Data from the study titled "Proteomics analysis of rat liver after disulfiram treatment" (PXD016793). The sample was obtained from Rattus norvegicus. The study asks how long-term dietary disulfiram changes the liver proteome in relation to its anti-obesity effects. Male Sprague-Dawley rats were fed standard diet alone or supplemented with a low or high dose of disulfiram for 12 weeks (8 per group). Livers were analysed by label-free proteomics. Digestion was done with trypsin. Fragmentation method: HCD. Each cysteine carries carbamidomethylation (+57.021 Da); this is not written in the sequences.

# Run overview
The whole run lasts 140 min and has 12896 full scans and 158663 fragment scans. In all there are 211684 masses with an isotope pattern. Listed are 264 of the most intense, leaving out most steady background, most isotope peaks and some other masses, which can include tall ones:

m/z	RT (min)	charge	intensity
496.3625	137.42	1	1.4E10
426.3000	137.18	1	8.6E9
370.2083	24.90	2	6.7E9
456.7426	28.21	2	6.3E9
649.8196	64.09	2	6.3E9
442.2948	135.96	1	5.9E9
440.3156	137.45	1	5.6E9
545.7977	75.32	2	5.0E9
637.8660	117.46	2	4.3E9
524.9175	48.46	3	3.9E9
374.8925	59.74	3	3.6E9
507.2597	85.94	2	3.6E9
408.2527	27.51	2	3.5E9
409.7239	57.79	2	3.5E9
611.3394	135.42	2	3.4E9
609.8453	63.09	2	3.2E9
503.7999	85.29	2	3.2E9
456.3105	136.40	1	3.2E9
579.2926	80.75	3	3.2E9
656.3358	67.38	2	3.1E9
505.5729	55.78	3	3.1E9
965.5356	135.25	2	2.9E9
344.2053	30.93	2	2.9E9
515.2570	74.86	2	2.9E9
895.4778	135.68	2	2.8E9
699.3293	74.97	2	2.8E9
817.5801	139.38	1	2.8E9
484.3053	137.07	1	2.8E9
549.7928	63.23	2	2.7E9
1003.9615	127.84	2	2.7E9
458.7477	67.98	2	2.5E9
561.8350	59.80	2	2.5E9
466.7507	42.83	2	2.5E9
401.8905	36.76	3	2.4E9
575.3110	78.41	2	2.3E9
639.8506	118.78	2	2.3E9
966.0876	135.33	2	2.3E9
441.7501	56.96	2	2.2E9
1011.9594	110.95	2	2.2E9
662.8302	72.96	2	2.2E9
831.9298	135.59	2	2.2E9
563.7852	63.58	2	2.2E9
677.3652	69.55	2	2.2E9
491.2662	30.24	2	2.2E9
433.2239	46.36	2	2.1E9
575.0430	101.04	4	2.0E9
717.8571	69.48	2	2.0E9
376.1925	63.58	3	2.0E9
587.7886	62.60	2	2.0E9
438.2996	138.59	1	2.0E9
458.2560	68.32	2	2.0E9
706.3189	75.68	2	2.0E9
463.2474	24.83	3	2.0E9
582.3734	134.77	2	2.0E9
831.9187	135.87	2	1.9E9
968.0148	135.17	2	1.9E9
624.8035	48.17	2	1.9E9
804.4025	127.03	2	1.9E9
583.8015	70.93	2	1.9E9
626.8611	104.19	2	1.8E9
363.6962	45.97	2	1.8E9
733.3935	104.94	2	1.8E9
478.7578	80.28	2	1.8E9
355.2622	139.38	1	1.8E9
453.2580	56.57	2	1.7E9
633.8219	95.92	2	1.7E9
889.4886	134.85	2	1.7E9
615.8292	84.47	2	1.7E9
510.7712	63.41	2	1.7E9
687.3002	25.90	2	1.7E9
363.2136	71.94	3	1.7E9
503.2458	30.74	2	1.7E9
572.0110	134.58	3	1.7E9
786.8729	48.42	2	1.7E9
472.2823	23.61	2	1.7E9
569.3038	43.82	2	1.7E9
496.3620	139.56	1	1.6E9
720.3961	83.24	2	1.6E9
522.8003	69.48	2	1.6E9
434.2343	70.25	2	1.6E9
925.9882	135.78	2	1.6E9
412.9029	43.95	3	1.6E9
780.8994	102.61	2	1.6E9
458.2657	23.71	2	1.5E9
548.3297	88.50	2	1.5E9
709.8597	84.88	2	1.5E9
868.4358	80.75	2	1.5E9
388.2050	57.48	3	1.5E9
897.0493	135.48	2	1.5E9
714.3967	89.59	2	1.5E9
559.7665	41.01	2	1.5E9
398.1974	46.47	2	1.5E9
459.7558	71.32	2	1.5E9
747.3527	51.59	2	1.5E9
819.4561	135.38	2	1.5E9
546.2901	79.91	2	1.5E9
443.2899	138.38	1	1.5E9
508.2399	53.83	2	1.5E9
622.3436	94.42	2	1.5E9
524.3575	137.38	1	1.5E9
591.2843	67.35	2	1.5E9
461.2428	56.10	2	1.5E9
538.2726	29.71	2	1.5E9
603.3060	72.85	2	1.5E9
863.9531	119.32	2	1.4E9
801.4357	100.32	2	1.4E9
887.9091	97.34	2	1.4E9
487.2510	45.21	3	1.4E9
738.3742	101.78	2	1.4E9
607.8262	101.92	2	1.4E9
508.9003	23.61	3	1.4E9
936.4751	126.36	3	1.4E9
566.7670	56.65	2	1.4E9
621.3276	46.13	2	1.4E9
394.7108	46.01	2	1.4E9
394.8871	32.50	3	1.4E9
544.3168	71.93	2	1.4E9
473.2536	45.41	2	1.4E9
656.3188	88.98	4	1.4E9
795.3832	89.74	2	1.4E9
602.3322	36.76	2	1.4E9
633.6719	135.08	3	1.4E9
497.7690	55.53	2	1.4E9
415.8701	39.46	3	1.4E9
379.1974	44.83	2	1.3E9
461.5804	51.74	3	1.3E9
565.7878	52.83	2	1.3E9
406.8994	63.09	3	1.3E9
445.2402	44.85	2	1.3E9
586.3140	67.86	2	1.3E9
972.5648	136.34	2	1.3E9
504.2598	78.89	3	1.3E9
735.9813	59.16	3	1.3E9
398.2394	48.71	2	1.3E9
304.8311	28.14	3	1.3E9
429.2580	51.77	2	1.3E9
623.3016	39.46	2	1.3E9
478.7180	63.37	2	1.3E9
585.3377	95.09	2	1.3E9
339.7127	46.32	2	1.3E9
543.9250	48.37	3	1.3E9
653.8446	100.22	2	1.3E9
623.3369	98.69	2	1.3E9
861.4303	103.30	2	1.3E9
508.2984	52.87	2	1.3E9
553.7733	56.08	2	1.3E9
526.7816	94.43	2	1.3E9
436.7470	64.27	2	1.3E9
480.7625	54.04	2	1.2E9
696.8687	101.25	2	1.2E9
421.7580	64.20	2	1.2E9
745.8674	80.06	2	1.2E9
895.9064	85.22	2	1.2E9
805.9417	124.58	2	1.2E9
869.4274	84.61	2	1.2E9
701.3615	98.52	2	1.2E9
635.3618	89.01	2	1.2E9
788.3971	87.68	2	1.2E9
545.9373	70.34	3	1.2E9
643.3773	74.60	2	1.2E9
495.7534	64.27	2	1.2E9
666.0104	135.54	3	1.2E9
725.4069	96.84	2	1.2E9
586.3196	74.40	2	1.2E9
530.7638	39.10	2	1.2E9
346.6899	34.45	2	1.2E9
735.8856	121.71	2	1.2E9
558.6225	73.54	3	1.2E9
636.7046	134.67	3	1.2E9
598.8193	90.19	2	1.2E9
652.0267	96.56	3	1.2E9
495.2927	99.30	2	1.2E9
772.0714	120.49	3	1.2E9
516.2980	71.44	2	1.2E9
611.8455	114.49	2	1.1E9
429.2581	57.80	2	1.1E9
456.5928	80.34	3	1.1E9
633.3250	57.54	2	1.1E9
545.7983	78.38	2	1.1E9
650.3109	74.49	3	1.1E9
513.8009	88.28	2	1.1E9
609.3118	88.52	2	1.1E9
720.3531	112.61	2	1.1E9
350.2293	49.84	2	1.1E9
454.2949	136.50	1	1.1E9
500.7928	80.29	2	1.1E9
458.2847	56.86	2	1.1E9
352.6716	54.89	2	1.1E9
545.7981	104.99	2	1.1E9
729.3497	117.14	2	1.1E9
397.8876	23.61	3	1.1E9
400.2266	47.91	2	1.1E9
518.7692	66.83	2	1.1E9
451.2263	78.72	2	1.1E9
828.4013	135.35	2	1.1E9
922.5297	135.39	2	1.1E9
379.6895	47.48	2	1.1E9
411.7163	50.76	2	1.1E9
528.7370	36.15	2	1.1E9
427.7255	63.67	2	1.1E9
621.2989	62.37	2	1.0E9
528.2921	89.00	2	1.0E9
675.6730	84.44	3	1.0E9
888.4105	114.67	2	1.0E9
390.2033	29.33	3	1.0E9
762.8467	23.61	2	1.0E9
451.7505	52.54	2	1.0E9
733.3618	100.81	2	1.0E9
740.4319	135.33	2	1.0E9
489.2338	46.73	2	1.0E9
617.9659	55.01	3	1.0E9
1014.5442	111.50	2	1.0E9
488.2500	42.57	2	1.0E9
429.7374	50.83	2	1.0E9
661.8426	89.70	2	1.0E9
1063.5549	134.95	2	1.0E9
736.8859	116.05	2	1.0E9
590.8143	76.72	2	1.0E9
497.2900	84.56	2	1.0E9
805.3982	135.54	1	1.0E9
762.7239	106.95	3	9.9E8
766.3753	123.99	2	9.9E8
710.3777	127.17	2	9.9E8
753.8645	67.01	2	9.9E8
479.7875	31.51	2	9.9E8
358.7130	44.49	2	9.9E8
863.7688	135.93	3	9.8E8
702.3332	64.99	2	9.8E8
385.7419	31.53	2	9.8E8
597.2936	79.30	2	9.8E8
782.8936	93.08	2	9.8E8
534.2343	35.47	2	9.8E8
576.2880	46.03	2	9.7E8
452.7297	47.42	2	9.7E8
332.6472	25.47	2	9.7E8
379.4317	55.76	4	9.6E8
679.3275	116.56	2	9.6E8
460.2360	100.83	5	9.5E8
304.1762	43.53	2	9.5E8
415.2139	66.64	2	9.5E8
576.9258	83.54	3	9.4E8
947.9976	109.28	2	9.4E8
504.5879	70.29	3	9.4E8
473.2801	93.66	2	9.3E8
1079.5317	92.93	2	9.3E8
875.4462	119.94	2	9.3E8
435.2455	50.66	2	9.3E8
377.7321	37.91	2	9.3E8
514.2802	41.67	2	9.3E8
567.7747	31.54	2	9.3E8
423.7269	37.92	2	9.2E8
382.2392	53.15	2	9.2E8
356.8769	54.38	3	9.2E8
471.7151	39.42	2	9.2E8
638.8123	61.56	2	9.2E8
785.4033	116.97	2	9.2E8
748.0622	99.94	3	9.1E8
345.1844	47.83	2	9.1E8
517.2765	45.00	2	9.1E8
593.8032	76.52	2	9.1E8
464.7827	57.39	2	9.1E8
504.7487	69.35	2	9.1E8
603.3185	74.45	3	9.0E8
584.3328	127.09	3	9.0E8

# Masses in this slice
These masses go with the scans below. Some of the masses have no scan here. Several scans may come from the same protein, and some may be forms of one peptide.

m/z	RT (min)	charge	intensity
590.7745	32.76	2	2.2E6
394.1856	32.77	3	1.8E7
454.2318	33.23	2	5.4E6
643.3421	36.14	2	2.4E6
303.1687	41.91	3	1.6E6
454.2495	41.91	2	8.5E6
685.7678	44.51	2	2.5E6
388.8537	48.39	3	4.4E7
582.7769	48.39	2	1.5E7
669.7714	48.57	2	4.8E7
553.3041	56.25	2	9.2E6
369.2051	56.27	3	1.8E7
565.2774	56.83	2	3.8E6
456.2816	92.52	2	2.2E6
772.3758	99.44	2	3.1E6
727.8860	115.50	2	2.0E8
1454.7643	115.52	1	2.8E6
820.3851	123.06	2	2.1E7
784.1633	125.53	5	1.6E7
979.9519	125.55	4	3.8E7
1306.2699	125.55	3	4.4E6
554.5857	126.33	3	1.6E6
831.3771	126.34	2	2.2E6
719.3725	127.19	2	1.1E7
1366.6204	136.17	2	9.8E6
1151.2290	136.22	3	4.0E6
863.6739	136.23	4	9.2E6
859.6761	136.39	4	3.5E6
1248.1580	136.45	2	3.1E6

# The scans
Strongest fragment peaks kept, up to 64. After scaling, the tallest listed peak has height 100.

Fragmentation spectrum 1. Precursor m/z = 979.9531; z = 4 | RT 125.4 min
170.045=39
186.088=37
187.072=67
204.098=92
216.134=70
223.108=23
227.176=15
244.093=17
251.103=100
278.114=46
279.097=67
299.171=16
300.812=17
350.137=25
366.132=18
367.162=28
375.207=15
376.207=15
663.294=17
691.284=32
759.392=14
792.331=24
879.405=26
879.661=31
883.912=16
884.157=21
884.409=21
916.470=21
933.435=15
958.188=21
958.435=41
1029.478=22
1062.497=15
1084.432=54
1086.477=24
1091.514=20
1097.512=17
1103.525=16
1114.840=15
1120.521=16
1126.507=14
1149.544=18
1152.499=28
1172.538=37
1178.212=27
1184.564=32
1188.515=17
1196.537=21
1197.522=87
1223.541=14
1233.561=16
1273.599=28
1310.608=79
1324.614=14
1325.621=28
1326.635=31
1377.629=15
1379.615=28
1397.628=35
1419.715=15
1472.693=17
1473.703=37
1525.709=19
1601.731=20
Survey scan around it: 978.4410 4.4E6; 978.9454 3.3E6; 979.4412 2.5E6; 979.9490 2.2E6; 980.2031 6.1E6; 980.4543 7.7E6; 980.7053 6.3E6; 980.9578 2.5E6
Fragment assignments: 204.098 is y2 +NA | 367.162 is y3 +Y | 1152.499 is y12 | 1196.537 is y23²⁺ | 279.097 is b2 +DY | 691.284 is b6 | 792.331 is b7 +T | 1084.432 is b9 +YE | 1197.522 is b10 +L | 1310.608 is b11 +L | 1397.628 is b12 +S | 1525.709 is b13 +K | 1103.525 is b19²⁺ | 1601.731 is b29²⁺ | 186.088 is y2-H2O | 187.072 is y2-NH3 | 350.137 is y3-NH3 | 1472.693 is y28-H2O²⁺ | 1379.615 is b12-H2O | 251.103 is a2 | 216.134 is internal SK | 227.176 is internal LL | 278.114 is internal YN
Interpretation: DYFGAHTYELLSKPGEFIHTNWTGHGGSVSSSSYNA
How sure: 90%

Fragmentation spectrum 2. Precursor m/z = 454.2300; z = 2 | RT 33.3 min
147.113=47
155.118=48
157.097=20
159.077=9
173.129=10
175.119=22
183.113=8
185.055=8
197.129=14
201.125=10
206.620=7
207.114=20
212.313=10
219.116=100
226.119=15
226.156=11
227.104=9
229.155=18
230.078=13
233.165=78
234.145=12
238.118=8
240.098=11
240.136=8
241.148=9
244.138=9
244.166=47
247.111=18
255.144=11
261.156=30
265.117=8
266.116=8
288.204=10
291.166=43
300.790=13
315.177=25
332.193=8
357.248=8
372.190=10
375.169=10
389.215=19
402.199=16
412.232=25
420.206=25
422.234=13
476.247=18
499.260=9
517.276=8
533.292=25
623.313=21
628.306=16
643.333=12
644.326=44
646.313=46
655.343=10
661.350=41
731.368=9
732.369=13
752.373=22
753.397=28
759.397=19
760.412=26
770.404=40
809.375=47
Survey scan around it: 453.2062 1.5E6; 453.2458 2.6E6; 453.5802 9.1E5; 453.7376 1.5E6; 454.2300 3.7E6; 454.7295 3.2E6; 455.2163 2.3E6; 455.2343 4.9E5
Fragment assignments: 147.113 is y1 +K | 234.145 is y2 +S | 291.166 is y3 +G | 420.206 is y4 +E | 533.292 is y5 +L | 661.350 is y6 +Q | 760.412 is y7 +V | 247.111 is b2 +M[Oxidation]V | 375.169 is b3 +Q | 402.199 is y4-H2O | 644.326 is y6-NH3 | 183.113 is b2-CH4SO | 219.116 is a2 | 422.234 is precursor-CH4SO²⁺
Interpretation: M[Oxidation]VQLEGSK
How sure: 99%
Apparently also in the isolation window: VGEFSGANK, charge 2, m/z 454.73; its peaks: 157.097 is b2 | 261.156 is y2 | 332.193 is y3 | 389.215 is y4 | 476.247 is y5 | 623.313 is y6 | 809.375 is y8

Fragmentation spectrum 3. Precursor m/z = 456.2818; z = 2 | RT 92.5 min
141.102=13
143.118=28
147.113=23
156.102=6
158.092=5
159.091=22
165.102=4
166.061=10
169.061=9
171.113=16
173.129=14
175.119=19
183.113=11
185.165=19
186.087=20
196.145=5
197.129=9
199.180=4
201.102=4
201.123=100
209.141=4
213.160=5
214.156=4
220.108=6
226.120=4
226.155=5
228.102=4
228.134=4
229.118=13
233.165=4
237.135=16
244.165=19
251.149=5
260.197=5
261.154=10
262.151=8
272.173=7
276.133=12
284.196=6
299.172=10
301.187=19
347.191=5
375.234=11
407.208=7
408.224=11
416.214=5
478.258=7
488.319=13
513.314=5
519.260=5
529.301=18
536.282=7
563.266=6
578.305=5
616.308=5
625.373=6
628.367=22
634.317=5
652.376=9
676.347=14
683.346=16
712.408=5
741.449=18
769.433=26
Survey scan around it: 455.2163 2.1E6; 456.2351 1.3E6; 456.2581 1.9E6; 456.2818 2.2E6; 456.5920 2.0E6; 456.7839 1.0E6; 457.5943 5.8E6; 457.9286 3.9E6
Fragment assignments: 147.113 is y1 +K | 244.165 is y2 +P | 301.187 is y3 +G | 416.214 is y4 +D | 529.301 is y5 +L | 628.367 is y6 +V | 741.449 is y7 +L | 171.113 is b2 +GL | 284.196 is b3 +L | 226.155 is y2-H2O | 143.118 is a2
Interpretation: GLLVLDGPK
How sure: 99%
Apparently also in the isolation window: LGQLWGSHLISR, charge 3, m/z 456.26; its peaks: 175.119 is y1 | 262.151 is y2 | 299.172 is b3 | 375.234 is y3 | 488.319 is y4 | 625.373 is y5 | 712.408 is y6 | 769.433 is y7

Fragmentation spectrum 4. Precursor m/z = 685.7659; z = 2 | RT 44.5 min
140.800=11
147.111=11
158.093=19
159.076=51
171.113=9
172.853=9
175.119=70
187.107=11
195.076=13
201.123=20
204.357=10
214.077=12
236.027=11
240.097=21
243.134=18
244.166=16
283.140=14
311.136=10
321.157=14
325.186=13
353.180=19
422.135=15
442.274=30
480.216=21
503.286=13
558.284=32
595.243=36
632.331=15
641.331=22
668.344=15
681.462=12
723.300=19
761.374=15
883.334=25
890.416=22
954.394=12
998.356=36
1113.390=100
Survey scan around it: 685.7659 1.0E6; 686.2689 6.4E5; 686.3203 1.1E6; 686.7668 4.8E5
Fragment assignments: 175.119 is y1 +R | 480.216 is y3 +SW[Dioxidation] | 595.243 is y4 +D | 723.300 is y5 +Q | 883.334 is y6 +C | 998.356 is y7 +D | 1113.390 is y8 +D | 159.076 is b2 +SA | 158.093 is y1-NH3 | 171.113 is internal AV
Interpretation: SAVDDCQDSW[Dioxidation]R
How sure: 90%

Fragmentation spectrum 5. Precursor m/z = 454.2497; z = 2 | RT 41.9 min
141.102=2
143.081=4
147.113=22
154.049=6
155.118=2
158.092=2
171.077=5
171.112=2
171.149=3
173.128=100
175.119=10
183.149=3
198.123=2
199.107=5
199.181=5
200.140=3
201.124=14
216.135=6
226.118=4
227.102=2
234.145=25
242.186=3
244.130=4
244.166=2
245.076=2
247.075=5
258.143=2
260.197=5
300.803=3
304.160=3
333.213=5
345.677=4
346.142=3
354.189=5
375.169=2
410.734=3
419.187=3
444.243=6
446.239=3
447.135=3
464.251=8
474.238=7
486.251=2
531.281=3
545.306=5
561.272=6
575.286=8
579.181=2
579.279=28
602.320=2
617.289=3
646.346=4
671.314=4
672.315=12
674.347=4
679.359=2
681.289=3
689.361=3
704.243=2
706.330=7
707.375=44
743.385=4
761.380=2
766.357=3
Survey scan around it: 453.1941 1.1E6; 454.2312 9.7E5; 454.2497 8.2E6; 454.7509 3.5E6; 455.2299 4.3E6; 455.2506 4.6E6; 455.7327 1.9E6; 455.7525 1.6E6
Fragment assignments: 147.113 is y1 +K | 234.145 is y2 +S | 333.213 is y3 +V | 464.251 is y4 +M | 579.279 is y5 +D | 707.375 is y6 +K | 354.189 is y6²⁺ | 410.734 is y7²⁺ +L | 201.124 is b2 +SL | 444.243 is b4 +KD | 575.286 is b5 +M | 674.347 is b6 +V | 761.380 is b7 +S | 216.135 is y2-H2O | 446.239 is y4-H2O | 561.272 is y5-H2O | 689.361 is y6-H2O | 345.677 is y6-NH3²⁺ | 743.385 is b7-H2O | 173.128 is a2 | 242.186 is internal LK | 244.130 is internal KD | 247.075 is internal DM | 346.142 is internal DMV | 375.169 is internal KDM | 474.238 is internal KDMV
Interpretation: SLKDMVSK
How sure: 99%

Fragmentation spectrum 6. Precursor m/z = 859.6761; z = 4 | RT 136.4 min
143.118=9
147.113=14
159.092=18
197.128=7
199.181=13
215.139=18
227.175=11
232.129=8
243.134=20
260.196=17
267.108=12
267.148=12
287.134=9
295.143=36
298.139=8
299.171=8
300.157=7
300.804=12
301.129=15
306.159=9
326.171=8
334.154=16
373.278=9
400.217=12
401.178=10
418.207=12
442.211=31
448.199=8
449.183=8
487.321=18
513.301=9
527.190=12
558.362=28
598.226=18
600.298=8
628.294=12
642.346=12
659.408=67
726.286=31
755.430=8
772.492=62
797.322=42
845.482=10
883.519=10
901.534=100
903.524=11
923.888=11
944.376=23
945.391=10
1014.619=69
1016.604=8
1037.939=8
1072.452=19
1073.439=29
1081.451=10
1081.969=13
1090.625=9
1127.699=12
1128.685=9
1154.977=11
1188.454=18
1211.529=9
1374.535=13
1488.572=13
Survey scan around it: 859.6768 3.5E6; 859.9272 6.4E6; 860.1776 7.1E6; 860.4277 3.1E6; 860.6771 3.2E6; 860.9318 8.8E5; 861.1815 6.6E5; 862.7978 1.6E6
Fragment assignments: 147.113 is y1 +K | 260.196 is y2 +L | 373.278 is y3 +I | 487.321 is y4 +N | 558.362 is y5 +A | 659.408 is y6 +T | 772.492 is y7 +I | 901.534 is y8 +E | 1014.619 is y9 +I | 1127.699 is y10 +L | 267.108 is b2 +HE | 527.190 is b4 +EM | 598.226 is b5 +A | 726.286 is b6 +Q | 797.322 is b7 +A | 944.376 is b8 +F | 1073.439 is b9 +E | 1188.454 is b10 +D | 1374.535 is b11 +W | 1488.572 is b12 +N | 923.888 is b15²⁺ +KTE | 1037.939 is b17²⁺ +LD | 1081.451 is b18²⁺ +S | 1154.977 is b19²⁺ +F | 1211.529 is b20²⁺ +L | 883.519 is y8-H2O | 1072.452 is b18-H2O²⁺ | 197.128 is internal IT-H2O | 199.181 is internal LI-CO | 215.139 is internal IT | 227.175 is internal LI | 243.134 is internal EL | 287.134 is internal TAN | 299.171 is internal ANI | 301.129 is internal WN | 400.217 is internal ITAN | 418.207 is internal AQAF | 159.092 is imm. W
Interpretation: HEEMAQAFEDWNKTELDSFLIEITANILK
How sure: 99%

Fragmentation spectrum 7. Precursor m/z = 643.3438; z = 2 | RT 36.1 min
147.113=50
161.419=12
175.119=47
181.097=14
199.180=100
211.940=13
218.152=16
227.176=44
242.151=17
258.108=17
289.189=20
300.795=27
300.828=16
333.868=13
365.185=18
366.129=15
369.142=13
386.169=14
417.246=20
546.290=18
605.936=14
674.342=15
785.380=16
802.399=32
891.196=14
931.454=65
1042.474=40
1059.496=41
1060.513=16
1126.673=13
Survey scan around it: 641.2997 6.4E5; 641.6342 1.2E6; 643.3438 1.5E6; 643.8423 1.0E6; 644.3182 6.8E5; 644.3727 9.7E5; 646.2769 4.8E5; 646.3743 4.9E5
Fragment assignments: 147.113 is y1 +K | 218.152 is y2 +A | 289.189 is y3 +A | 417.246 is y4 +Q | 546.290 is y5 +E | 674.342 is y6 +Q | 802.399 is y7 +Q | 931.454 is y8 +E | 1059.496 is y9 +Q | 227.176 is b2 +LL | 785.380 is y7-NH3 | 1042.474 is y9-NH3 | 199.180 is a2 | 242.151 is internal LQ | 258.108 is internal QE | 386.169 is internal QEQ
Interpretation: LLQEQQEQAAK
How sure: 99%

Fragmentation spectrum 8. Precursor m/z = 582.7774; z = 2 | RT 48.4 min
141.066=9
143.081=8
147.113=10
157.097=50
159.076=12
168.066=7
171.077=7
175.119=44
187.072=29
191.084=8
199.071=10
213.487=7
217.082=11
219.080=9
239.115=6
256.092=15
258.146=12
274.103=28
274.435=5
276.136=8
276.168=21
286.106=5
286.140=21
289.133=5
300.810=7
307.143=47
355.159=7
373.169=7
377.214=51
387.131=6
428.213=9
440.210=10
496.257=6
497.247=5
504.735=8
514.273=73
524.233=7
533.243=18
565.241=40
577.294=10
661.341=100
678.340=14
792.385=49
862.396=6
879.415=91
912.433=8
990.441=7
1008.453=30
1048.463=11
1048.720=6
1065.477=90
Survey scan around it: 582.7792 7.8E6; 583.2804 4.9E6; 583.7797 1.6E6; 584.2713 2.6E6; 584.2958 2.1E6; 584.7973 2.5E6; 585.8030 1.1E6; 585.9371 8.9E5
Fragment assignments: 175.119 is y1 +R | 276.168 is y2 +T | 377.214 is y3 +T | 514.273 is y4 +H | 661.341 is y5 +F | 792.385 is y6 +M | 879.415 is y7 +S | 440.210 is y7²⁺ | 1008.453 is y8 +E | 504.735 is y8²⁺ | 1065.477 is y9 +G | 533.243 is y9²⁺ | 157.097 is b2 +VG | 286.140 is b3 +E | 373.169 is b4 +S | 990.441 is b9 | 496.257 is y4-H2O | 497.247 is y4-NH3 | 862.396 is y7-NH3 | 1048.463 is y9-NH3 | 524.233 is y9-H2O²⁺ | 355.159 is b4-H2O | 258.146 is a3 | 159.076 is internal GE-CO | 187.072 is internal GE | 191.084 is internal SM-CO | 199.071 is internal ES-H2O | 217.082 is internal ES | 219.080 is internal SM | 239.115 is internal HT | 256.092 is internal GES-H2O | 274.103 is internal GES
Interpretation: VGESMFHTTR
How sure: 99%

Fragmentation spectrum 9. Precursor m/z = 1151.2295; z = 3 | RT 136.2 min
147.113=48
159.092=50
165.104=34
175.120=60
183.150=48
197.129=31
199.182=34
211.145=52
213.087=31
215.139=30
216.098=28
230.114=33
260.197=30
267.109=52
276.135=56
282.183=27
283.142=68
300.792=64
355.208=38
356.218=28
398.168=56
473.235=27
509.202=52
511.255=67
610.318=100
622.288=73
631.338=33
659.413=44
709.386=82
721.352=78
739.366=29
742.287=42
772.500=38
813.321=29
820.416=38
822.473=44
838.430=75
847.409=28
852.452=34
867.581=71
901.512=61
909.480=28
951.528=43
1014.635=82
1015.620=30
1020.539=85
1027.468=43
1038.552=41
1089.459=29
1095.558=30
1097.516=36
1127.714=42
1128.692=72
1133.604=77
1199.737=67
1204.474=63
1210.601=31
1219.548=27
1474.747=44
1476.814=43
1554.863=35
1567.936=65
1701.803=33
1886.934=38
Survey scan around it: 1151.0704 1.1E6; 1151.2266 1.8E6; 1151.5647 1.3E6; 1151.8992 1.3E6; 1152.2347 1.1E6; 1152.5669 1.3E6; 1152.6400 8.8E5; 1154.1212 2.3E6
Relative to scan 6, the neutral mass is about 15.99 Da heavier. Recurring here: that scan's b2, y1, y2, y6, y7, y9 and y10. Moved by the same mass, divided by the ion's charge: scan 6's b6 to 742.287, b7 to 813.321, b18²⁺ to 1089.459, b20²⁺ to 1219.548.
Fragment assignments: 147.113 is y1 +K | 260.197 is y2 +L | 659.413 is y6 | 772.500 is y7 +I | 1014.635 is y9 +IE | 1127.714 is y10 +L | 1476.814 is y13 +DSF | 267.109 is b2 +HE | 742.287 is b6 | 813.321 is b7 +A | 1204.474 is b10 +FED | 1089.459 is b18²⁺ | 1219.548 is b20²⁺ +FL | 901.512 is y16-H2O²⁺ | 398.168 is b7-H2O²⁺ | 356.218 is internal LIE | 473.235 is internal NKTE | 159.092 is imm. W
Interpretation: HEEM[Oxidation]AQAFEDWNKTELDSFLIEITANILK
How sure: 90%

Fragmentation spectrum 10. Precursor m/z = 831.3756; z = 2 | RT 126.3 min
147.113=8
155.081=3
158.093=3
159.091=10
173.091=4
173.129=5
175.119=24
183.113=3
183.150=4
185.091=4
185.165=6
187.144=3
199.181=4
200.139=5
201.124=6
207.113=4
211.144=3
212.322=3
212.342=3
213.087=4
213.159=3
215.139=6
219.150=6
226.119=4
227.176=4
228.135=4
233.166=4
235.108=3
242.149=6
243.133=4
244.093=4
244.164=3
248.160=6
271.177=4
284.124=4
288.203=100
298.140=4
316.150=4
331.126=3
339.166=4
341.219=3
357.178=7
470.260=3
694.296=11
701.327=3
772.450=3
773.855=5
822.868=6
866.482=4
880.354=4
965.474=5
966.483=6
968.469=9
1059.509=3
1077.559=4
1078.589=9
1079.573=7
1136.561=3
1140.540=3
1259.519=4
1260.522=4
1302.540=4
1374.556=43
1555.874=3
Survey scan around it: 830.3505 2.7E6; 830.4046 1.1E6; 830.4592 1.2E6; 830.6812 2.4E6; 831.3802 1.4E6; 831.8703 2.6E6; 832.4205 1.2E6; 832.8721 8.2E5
Fragment assignments: 175.119 is y1 +R | 288.203 is y2 +L | 968.469 is y8 | 773.855 is y13²⁺ | 316.150 is b3 +DSL | 694.296 is b6 +LQD[Cation:Na] | 880.354 is b8 +GE | 1259.519 is b11 +FTM | 1374.556 is b12 +D | 158.093 is y1-NH3 | 271.177 is y2-NH3 | 298.140 is b3-H2O | 822.868 is precursor-NH3²⁺ | 173.129 is internal SL-CO | 183.113 is internal SL-H2O | 199.181 is internal LL-CO | 201.124 is internal SL | 227.176 is internal LL | 242.149 is internal LQ | 1260.522 is b11+i
Interpretation: DSLLQDGEFTMDLR + a sodium ion in place of a proton (+21.982 Da) (site open)
How sure: 90%

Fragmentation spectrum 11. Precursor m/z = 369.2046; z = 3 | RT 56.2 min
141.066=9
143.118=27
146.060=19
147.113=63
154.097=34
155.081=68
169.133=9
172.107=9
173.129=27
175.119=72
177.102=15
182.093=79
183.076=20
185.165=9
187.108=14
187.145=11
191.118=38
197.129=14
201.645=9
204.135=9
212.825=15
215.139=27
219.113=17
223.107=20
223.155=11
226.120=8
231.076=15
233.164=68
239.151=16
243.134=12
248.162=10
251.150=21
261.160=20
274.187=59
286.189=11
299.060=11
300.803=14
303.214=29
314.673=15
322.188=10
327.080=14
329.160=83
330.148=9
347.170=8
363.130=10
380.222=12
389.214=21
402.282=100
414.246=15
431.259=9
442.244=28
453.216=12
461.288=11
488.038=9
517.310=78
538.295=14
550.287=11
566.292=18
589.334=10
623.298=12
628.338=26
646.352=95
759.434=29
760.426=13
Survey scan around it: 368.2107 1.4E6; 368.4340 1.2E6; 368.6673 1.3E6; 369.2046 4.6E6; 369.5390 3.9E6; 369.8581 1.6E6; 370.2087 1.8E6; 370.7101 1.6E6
Fragment assignments: 147.113 is y1 +K | 303.214 is y2 +R | 402.282 is y3 +V | 201.645 is y3²⁺ | 517.310 is y4 +D | 646.352 is y5 +E | 759.434 is y6 +L | 380.222 is y6²⁺ | 347.170 is b3 +QAF | 286.189 is y2-NH3 | 628.338 is y5-H2O | 314.673 is y5-H2O²⁺ | 182.093 is b2-H2O | 183.076 is b2-NH3 | 329.160 is b3-H2O | 330.148 is b3-NH3 | 442.244 is b4-H2O | 172.107 is a2 | 191.118 is internal AF-CO | 215.139 is internal LE-CO | 219.113 is internal AF | 233.164 is internal FL-CO | 243.134 is internal LE | 261.160 is internal FL
Interpretation: QAFLEDVRK
How sure: 99%

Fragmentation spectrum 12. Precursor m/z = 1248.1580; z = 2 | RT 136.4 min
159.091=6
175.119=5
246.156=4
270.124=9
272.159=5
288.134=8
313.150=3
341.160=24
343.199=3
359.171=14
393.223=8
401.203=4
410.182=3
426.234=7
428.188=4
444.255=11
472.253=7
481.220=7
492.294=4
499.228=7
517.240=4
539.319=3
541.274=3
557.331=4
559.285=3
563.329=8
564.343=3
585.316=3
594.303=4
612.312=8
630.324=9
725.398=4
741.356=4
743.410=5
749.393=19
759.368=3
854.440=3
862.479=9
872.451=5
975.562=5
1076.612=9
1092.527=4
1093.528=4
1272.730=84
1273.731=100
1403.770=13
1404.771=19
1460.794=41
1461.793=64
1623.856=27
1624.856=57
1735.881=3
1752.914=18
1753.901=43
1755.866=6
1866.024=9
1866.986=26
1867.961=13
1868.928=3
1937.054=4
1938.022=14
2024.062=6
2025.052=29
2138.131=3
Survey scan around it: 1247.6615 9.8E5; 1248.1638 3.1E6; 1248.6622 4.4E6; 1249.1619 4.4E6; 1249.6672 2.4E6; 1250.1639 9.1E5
Fragment assignments: 175.119 is y1 +R | 246.156 is y2 +A | 393.223 is y3 +F | 492.294 is y4 +V | 563.329 is y5 +A | 749.393 is y7 +GE | 862.479 is y8 +I | 975.562 is y9 +L | 1076.612 is y10 +T | 1272.730 is y12 +PV | 1403.770 is y13 +M | 1460.794 is y14 +G | 1623.856 is y15 +Y | 2024.062 is y19 | 288.134 is b2 +WT | 359.171 is b3 +A | 472.253 is b4 +I | 559.285 is b5 +S | 630.324 is b6 +A | 743.410 is b7 +L | 872.451 is b8 +E | 1092.527 is b10 +YG | 1735.881 is y16-NH3 | 270.124 is b2-H2O | 341.160 is b3-H2O | 541.274 is b5-H2O | 612.312 is b6-H2O | 725.398 is b7-H2O | 854.440 is b8-H2O | 272.159 is internal AIS | 343.199 is internal AISA | 401.203 is internal SALE | 159.091 is imm. W | 1093.528 is b10+i | 1273.731 is y12+i | 1404.771 is y13+i | 1461.793 is y14+i
Interpretation: WTAISALEYGMPVTLIGEAVFAR
How sure: 99%

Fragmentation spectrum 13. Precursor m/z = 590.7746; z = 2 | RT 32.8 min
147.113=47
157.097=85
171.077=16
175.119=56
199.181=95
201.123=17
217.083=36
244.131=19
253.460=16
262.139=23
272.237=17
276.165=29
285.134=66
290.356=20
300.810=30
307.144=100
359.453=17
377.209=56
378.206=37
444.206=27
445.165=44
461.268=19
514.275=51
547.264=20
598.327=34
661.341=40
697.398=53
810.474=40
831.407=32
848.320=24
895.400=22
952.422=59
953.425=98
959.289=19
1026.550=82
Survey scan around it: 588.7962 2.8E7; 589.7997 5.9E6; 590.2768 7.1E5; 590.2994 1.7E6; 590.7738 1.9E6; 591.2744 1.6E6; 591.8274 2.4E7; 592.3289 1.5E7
Compared with scan 8, this peptide measures about 15.99 Da heavier. The peaks in common include that scan's b2, y1, y2, y3, y4 and y5. Shifted by that mass: scan 8's y7 to 895.400.
Fragment assignments: 175.119 is y1 +R | 276.165 is y2 +T | 377.209 is y3 +T | 514.275 is y4 +H | 661.341 is y5 +F | 895.400 is y7 +SM[Oxidation] | 157.097 is b2 +VG | 831.407 is y7-CH4SO
Interpretation: VGESM[Oxidation]FHTTR
How sure: 99%

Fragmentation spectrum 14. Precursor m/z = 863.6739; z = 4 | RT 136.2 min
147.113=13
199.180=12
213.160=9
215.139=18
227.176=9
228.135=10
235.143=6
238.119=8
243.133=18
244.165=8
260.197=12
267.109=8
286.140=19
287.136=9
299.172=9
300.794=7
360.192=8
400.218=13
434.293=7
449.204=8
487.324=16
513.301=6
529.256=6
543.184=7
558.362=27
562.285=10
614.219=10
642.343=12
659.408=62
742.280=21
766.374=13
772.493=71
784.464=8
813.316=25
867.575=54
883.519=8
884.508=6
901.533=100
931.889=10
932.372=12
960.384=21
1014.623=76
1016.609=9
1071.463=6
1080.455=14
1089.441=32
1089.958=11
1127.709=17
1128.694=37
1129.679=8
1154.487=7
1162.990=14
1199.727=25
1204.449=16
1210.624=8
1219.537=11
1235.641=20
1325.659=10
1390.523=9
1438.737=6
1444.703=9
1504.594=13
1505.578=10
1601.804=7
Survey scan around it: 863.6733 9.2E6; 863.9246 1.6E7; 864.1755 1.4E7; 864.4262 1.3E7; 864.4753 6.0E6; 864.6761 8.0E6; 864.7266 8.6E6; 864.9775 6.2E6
Same neutral mass as scan 9, at another charge and at about the same time. The peaks in common include scan 9's b10, b20²⁺, y1, y2, y6, y7, y9 and y10.
Fragment assignments: 147.113 is y1 +K | 260.197 is y2 +L | 487.324 is y4 +NI | 244.165 is y4²⁺ | 558.362 is y5 +A | 659.408 is y6 +T | 772.493 is y7 +I | 901.533 is y8 +E | 1014.623 is y9 +I | 1127.709 is y10 +L | 267.109 is b2 +HE | 543.184 is b4 +EM[Oxidation] | 614.219 is b5 +A | 742.280 is b6 +Q | 813.316 is b7 +A | 960.384 is b8 +F | 1089.441 is b9 +E | 1204.449 is b10 +D | 1390.523 is b11 +W | 1504.594 is b12 +N | 931.889 is b15²⁺ +KTE | 1162.990 is b19²⁺ | 1219.537 is b20²⁺ +L | 883.519 is y8-H2O | 884.508 is y8-NH3 | 1080.455 is b18-H2O²⁺ | 1154.487 is b19-NH3²⁺ | 199.180 is internal LI-CO | 215.139 is internal IT | 227.176 is internal LI | 228.135 is internal NI | 243.133 is internal EL | 287.136 is internal TAN | 299.172 is internal ANI | 400.218 is internal ITAN
Interpretation: HEEM[Oxidation]AQAFEDWNKTELDSFLIEITANILK
How sure: 99%

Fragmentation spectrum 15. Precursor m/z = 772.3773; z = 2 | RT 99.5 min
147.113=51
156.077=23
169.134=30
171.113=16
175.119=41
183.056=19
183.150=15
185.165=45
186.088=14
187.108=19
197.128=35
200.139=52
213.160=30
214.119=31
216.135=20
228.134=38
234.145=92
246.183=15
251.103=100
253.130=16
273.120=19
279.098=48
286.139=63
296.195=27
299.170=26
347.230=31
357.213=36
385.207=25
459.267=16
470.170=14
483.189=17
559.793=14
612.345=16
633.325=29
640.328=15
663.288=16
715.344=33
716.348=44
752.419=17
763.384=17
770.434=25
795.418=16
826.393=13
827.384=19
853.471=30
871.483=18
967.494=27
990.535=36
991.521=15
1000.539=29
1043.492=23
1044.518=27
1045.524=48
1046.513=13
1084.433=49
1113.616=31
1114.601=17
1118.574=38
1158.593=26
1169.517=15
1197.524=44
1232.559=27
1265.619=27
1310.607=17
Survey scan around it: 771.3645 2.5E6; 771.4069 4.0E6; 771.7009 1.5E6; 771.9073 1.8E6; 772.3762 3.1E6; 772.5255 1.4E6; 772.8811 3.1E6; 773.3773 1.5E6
Compared with scan 1, this peptide measures about 2373.04 Da lighter. Shared peaks include that scan's b2, b9, b10 and b11.
Fragment assignments: 147.113 is y1 +K | 234.145 is y2 +S | 347.230 is y3 +L | 752.419 is y6 +YEL | 853.471 is y7 +T | 990.535 is y8 +H | 1118.574 is y10 +GA | 559.793 is y10²⁺ | 633.325 is y11²⁺ +F | 279.098 is b2 +DY | 483.189 is b4 +FG | 1084.433 is b9 | 1197.524 is b10 +L | 1310.607 is b11 +L | 216.135 is y2-H2O | 1044.518 is y9-NH3 | 251.103 is a2 | 763.384 is precursor-H2O²⁺
Interpretation: DYFGAHTYELLSK
How sure: 99%

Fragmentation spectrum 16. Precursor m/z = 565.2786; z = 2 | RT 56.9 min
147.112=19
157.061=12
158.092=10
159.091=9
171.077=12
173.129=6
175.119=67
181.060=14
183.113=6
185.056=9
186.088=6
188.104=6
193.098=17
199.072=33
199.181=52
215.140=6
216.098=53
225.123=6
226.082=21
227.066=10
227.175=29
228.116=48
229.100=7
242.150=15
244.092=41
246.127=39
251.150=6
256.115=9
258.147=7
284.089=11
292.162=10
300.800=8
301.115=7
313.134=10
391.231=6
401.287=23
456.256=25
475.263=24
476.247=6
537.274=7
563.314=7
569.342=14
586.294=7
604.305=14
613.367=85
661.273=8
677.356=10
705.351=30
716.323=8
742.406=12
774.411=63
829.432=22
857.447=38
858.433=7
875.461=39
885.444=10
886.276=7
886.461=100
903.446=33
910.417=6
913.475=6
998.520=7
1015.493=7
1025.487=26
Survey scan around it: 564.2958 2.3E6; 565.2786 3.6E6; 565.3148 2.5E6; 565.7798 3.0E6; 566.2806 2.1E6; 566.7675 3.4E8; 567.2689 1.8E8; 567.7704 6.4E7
Fragment assignments: 175.119 is y1 +R | 401.287 is y3 +LI | 613.367 is y5 +PD | 742.406 is y6 +E | 829.432 is y7 +S | 886.461 is y8 +G | 1015.493 is y9 +E | 244.092 is b2 +NE | 301.115 is b3 +G | 158.092 is y1-NH3 | 226.082 is b2-H2O | 227.066 is b2-NH3 | 284.089 is b3-NH3 | 216.098 is a2
Interpretation: NEGSEPDLIR
How sure: 99%

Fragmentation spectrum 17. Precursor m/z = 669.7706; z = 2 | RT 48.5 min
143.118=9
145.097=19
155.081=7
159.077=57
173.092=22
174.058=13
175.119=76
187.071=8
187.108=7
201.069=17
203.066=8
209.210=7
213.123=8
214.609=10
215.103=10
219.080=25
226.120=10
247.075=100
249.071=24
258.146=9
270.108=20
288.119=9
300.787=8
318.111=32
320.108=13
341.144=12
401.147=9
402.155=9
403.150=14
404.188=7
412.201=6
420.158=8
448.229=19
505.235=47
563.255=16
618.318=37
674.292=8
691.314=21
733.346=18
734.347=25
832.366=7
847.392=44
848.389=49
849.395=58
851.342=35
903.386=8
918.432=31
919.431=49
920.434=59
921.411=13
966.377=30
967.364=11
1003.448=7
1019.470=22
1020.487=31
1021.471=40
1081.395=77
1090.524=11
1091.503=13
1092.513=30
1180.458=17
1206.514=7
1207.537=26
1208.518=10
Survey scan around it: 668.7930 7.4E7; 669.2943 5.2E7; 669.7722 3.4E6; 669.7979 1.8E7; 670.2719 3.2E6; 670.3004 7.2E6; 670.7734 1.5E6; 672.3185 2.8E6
Compared with scan 4, the neutral mass is about 31.99 Da lighter. The peaks in common include scan 4's b2 and y1. Moved by the same mass: that scan's y3 to 448.229, y4 to 563.255, y5 to 691.314, y6 to 851.342, y7 to 966.377.
Fragment assignments: 175.119 is y1 +R | 448.229 is y3 +SW | 563.255 is y4 +D | 691.314 is y5 +Q | 851.342 is y6 +C | 966.377 is y7 +D | 1081.395 is y8 +D | 1180.458 is y9 +V | 159.077 is b2 +SA | 258.146 is b3 +V | 674.292 is y5-NH3
Interpretation: SAVDDCQDSWR
How sure: 99%
Apparently also in the isolation window: MDATANDITNDR, charge 2, m/z 668.79; its peaks: 247.075 is b2 | 318.111 is b3 | 404.188 is y3 | 505.235 is y4 | 618.318 is y5 | 733.346 is y6 | 847.392 is y7 | 1019.470 is y9

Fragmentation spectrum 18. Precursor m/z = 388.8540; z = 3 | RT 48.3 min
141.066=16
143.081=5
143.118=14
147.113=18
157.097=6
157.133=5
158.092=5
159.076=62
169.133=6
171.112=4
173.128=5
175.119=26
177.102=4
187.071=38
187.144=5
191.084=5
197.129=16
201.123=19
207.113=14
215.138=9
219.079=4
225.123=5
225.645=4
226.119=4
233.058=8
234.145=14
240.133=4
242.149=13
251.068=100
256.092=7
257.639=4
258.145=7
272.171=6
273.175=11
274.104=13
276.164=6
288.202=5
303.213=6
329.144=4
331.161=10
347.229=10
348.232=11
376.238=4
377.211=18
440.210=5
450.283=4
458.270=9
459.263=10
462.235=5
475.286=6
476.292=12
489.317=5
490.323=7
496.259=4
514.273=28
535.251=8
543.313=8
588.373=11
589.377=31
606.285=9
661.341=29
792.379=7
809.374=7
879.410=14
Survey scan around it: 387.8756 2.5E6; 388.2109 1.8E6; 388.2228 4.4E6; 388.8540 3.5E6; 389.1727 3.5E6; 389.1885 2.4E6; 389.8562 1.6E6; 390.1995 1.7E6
The same neutral mass as scan 8, in a different charge state and at about the same time. The peaks in common include scan 8's y1, y2, y3, y4, y5, y6, y7 and y7²⁺.
Fragment assignments: 175.119 is y1 +R | 276.164 is y2 +T | 377.211 is y3 +T | 514.273 is y4 +H | 257.639 is y4²⁺ | 661.341 is y5 +F | 792.379 is y6 +M | 879.410 is y7 +S | 440.210 is y7²⁺ | 157.097 is b2 +VG | 158.092 is y1-NH3 | 496.259 is y4-H2O | 258.145 is a3 | 256.092 is internal GES-H2O | 274.104 is internal GES
Interpretation: VGESMFHTTR
How sure: 99%

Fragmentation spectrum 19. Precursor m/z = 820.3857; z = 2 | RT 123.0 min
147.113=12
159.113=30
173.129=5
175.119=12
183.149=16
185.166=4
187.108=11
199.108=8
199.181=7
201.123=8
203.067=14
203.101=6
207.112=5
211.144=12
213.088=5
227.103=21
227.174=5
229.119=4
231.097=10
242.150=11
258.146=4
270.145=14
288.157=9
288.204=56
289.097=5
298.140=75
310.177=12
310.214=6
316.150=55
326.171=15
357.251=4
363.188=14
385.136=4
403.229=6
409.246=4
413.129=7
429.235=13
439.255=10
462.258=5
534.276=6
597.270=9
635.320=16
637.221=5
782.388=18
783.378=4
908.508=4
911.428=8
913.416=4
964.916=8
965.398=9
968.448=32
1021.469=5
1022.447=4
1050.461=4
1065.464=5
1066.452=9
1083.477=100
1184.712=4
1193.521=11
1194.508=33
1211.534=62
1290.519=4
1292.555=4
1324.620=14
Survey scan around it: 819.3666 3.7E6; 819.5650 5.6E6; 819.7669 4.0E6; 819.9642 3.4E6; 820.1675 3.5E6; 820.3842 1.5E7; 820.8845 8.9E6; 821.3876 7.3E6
Compared with scan 10, the neutral mass is about 21.98 Da lighter. Recurring here: that scan's b3, y1, y2 and y8.
Fragment assignments: 175.119 is y1 +R | 288.204 is y2 +L | 403.229 is y3 +D | 534.276 is y4 +M | 635.320 is y5 +T | 782.388 is y6 +F | 911.428 is y7 +E | 968.448 is y8 +G | 1083.477 is y9 +D | 1211.534 is y10 +Q | 1324.620 is y11 +L | 203.067 is b2 +DS | 316.150 is b3 +L | 429.235 is b4 +L | 1065.464 is y9-H2O | 1066.452 is y9-NH3 | 1193.521 is y10-H2O | 1194.508 is y10-NH3 | 597.270 is y10-H2O²⁺ | 298.140 is b3-H2O | 288.157 is a3 | 173.129 is internal SL-CO | 199.181 is internal LL-CO | 201.123 is internal SL | 227.174 is internal LL | 229.119 is internal DL | 242.150 is internal LQ
Interpretation: DSLLQDGEFTMDLR
How sure: 99%

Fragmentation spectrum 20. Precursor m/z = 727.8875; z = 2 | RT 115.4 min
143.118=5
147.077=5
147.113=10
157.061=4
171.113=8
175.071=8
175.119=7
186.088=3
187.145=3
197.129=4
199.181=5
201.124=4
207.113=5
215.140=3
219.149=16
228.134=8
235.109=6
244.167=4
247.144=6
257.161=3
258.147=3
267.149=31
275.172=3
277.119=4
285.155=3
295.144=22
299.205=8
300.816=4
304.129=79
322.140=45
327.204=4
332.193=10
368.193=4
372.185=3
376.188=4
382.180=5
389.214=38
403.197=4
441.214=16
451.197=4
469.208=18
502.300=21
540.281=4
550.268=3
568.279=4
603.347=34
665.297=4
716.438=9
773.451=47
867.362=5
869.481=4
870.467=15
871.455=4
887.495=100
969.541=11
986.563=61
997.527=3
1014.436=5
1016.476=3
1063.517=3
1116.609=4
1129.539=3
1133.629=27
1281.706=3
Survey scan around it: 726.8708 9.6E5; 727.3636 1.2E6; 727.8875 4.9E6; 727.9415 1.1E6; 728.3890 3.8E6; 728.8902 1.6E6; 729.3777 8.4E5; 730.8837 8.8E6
Fragment assignments: 147.113 is y1 +K | 275.172 is y2 +Q | 332.193 is y3 +G | 389.214 is y4 +G | 502.300 is y5 +L | 603.347 is y6 +T | 773.451 is y8 +GL | 887.495 is y9 +N | 986.563 is y10 +V | 1133.629 is y11 +F | 175.071 is b2 +SS | 322.140 is b3 +F | 469.208 is b4 +F | 568.279 is b5 +V | 257.161 is y2-H2O | 258.147 is y2-NH3 | 372.185 is y4-NH3 | 869.481 is y9-H2O | 870.467 is y9-NH3 | 969.541 is y10-NH3 | 1116.609 is y11-NH3 | 157.061 is b2-H2O | 304.129 is b3-H2O | 451.197 is b4-H2O | 550.268 is b5-H2O | 665.297 is b6-NH3 | 147.077 is a2 | 441.214 is a4 | 540.281 is a5 | 143.118 is internal GL-CO | 171.113 is internal GL | 186.088 is internal GQ | 187.145 is internal LT-CO | 197.129 is internal LT-H2O | 207.113 is internal SF-CO | 215.140 is internal LT | 219.149 is internal FV-CO | 228.134 is internal LGG | 235.109 is internal SF | 247.144 is internal FV | 267.149 is internal FF-CO | 285.155 is internal NGL | 295.144 is internal FF
Interpretation: SSFFVNGLTLGGQK
How sure: 99%

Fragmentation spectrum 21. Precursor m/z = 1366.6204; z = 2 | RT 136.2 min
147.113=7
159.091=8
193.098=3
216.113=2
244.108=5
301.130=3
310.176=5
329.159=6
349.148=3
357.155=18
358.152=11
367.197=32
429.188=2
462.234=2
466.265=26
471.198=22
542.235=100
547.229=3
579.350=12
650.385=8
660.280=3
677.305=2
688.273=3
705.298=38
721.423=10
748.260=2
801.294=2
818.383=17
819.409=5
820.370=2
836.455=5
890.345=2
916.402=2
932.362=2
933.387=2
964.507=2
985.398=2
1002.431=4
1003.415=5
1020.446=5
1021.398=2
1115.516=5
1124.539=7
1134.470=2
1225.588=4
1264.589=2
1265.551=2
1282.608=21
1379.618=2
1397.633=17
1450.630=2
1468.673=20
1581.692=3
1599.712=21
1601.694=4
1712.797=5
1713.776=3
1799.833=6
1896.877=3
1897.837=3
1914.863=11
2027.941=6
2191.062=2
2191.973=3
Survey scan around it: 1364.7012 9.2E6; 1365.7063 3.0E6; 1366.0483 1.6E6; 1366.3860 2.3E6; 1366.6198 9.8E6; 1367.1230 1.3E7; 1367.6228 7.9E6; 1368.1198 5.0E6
Fragment assignments: 147.113 is y1 +K | 310.176 is y2 +Y | 367.197 is y3 +G | 466.265 is y4 +V | 579.350 is y5 +I | 650.385 is y6 +A | 721.423 is y7 +A | 836.455 is y8 +D | 964.507 is y9 +Q | 1124.539 is y10 +C | 1225.588 is y11 +T | 1282.608 is y12 +G | 1397.633 is y13 +D | 1468.673 is y14 +A | 1599.712 is y15 +M | 1712.797 is y16 +L | 1799.833 is y17 +S | 1914.863 is y18 +D | 2027.941 is y19 +I | 357.155 is b3 +[Acetyl]-AGW | 471.198 is b4 +N | 542.235 is b5 +A | 705.298 is b6 +Y | 818.383 is b7 +I | 1020.446 is b9 +DS | 1450.630 is b13 | 1379.618 is y13-H2O | 1581.692 is y15-H2O | 1897.837 is y18-NH3 | 688.273 is b6-NH3 | 1002.431 is b9-H2O | 1003.415 is b9-NH3 | 1115.516 is b10-H2O | 329.159 is a3 | 677.305 is a6 | 216.113 is internal GW-CO | 244.108 is internal GW | 301.130 is internal WN | 349.148 is internal NAY | 358.152 is internal GWN | 429.188 is internal GWNA | 462.234 is internal NAYI | 159.091 is imm. W
Interpretation: [Acetyl]-AGWNAYIDSLMADGTCQDAAIVGYK
How sure: 99%

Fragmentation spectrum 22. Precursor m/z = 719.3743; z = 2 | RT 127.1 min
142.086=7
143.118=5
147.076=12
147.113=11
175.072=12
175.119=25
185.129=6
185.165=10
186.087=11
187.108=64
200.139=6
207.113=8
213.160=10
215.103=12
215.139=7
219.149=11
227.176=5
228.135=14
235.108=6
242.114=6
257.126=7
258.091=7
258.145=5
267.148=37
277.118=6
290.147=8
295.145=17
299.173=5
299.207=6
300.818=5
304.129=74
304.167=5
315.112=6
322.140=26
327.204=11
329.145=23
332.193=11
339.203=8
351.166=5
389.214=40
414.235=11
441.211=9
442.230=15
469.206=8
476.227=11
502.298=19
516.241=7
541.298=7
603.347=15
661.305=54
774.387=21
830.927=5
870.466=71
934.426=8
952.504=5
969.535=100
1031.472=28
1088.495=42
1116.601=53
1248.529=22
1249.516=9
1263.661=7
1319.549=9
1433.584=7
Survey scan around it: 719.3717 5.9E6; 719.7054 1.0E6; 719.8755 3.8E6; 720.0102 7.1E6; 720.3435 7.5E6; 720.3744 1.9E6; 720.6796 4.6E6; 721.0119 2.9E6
Compared with scan 20, the neutral mass is about 17.03 Da lighter. Shared peaks include scan 20's b2, b3, b4, y1, y3, y4, y5 and y6. Moved by the same mass: that scan's y9 to 870.466, y10 to 969.535, y11 to 1116.601.
Fragment assignments: 147.113 is y1 +K | 332.193 is y3 +GQ | 389.214 is y4 +G | 502.298 is y5 +L | 603.347 is y6 +T | 870.466 is y9 +N[Ammonia-loss]GL | 969.535 is y10 +V | 1116.601 is y11 +F | 1263.661 is y12 +F | 175.072 is b2 +SS | 322.140 is b3 +F | 469.206 is b4 +F | 258.145 is y2-NH3 | 952.504 is y10-NH3 | 304.129 is b3-H2O | 147.076 is a2 | 441.211 is a4 | 186.087 is internal GQ | 207.113 is internal SF-CO | 215.139 is internal LT | 228.135 is internal LGG | 235.108 is internal SF | 267.148 is internal FF-CO | 295.145 is internal FF
Interpretation: SSFFVN[Ammonia-loss]GLTLGGQK
How sure: 70%
Not ruled out: other (prob. 30%)

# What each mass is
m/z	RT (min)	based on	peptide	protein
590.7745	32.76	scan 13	VGESM[Oxidation]FHTTR	Yjefn3
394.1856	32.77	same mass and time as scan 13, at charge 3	VGESM[Oxidation]FHTTR	Yjefn3
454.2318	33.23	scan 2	M[Oxidation]VQLEGSK	Pgd
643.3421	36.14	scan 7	LLQEQQEQAAK	Golgb1
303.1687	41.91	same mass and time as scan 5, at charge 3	SLKDMVSK	Pgd
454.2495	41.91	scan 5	SLKDMVSK	Pgd
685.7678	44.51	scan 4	SAVDDCQDSW[Dioxidation]R	Pgd
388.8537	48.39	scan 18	VGESMFHTTR	Yjefn3
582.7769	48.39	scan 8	VGESMFHTTR	Yjefn3
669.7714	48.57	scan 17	SAVDDCQDSWR	Pgd
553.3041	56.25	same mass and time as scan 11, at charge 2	QAFLEDVRK	Pgd
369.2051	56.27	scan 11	QAFLEDVRK	Pgd
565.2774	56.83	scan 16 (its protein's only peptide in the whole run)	NEGSEPDLIR	Stx8 (rests on one peptide)
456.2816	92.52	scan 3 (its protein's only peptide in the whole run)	GLLVLDGPK	Cyp4b1 (rests on one peptide)
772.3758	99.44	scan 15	DYFGAHTYELLSK	Pgd
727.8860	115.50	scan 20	SSFFVNGLTLGGQK	Pfn1
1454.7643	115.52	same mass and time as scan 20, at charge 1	SSFFVNGLTLGGQK	Pfn1
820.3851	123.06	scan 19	DSLLQDGEFTMDLR	Pfn1
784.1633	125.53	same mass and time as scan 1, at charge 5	DYFGAHTYELLSKPGEFIHTNWTGHGGSVSSSSYNA	Pgd
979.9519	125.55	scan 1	DYFGAHTYELLSKPGEFIHTNWTGHGGSVSSSSYNA	Pgd
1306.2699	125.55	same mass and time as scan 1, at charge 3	DYFGAHTYELLSKPGEFIHTNWTGHGGSVSSSSYNA	Pgd
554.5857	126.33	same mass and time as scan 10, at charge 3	DSLLQDGEFTMDLR, carrying a sodium ion in place of a proton (+21.982 Da) at an undetermined site	Pfn1
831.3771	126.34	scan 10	DSLLQDGEFTMDLR plus a sodium ion in place of a proton (+21.982 Da), site not determined	Pfn1
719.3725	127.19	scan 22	SSFFVN[Ammonia-loss]GLTLGGQK (uncertain)	Pfn1, if the peptide is right
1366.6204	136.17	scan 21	[Acetyl]-AGWNAYIDSLMADGTCQDAAIVGYK	Pfn1
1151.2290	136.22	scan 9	HEEM[Oxidation]AQAFEDWNKTELDSFLIEITANILK	Pgd
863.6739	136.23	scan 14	HEEM[Oxidation]AQAFEDWNKTELDSFLIEITANILK	Pgd
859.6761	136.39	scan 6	HEEMAQAFEDWNKTELDSFLIEITANILK	Pgd
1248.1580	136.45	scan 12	WTAISALEYGMPVTLIGEAVFAR	Pgd

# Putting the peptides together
- Scans 1, 2, 4, 5, 6, 9, 11, 12, 14, 15 and 17: 8 peptides of 6-phosphogluconate dehydrogenase, decarboxylating (Pgd, P85968). These scans cover residues 57-64, 213-241, 266-288, 309-325, 397-407 and 448-483 of its 483 residues.
- Scans 10, 19, 20 and 21: 3 peptides of Profilin-1 (Pfn1, P62963). These scans cover residues 2-26, 57-70 and 76-89 of its 140 residues. Scan 22 may belong here too.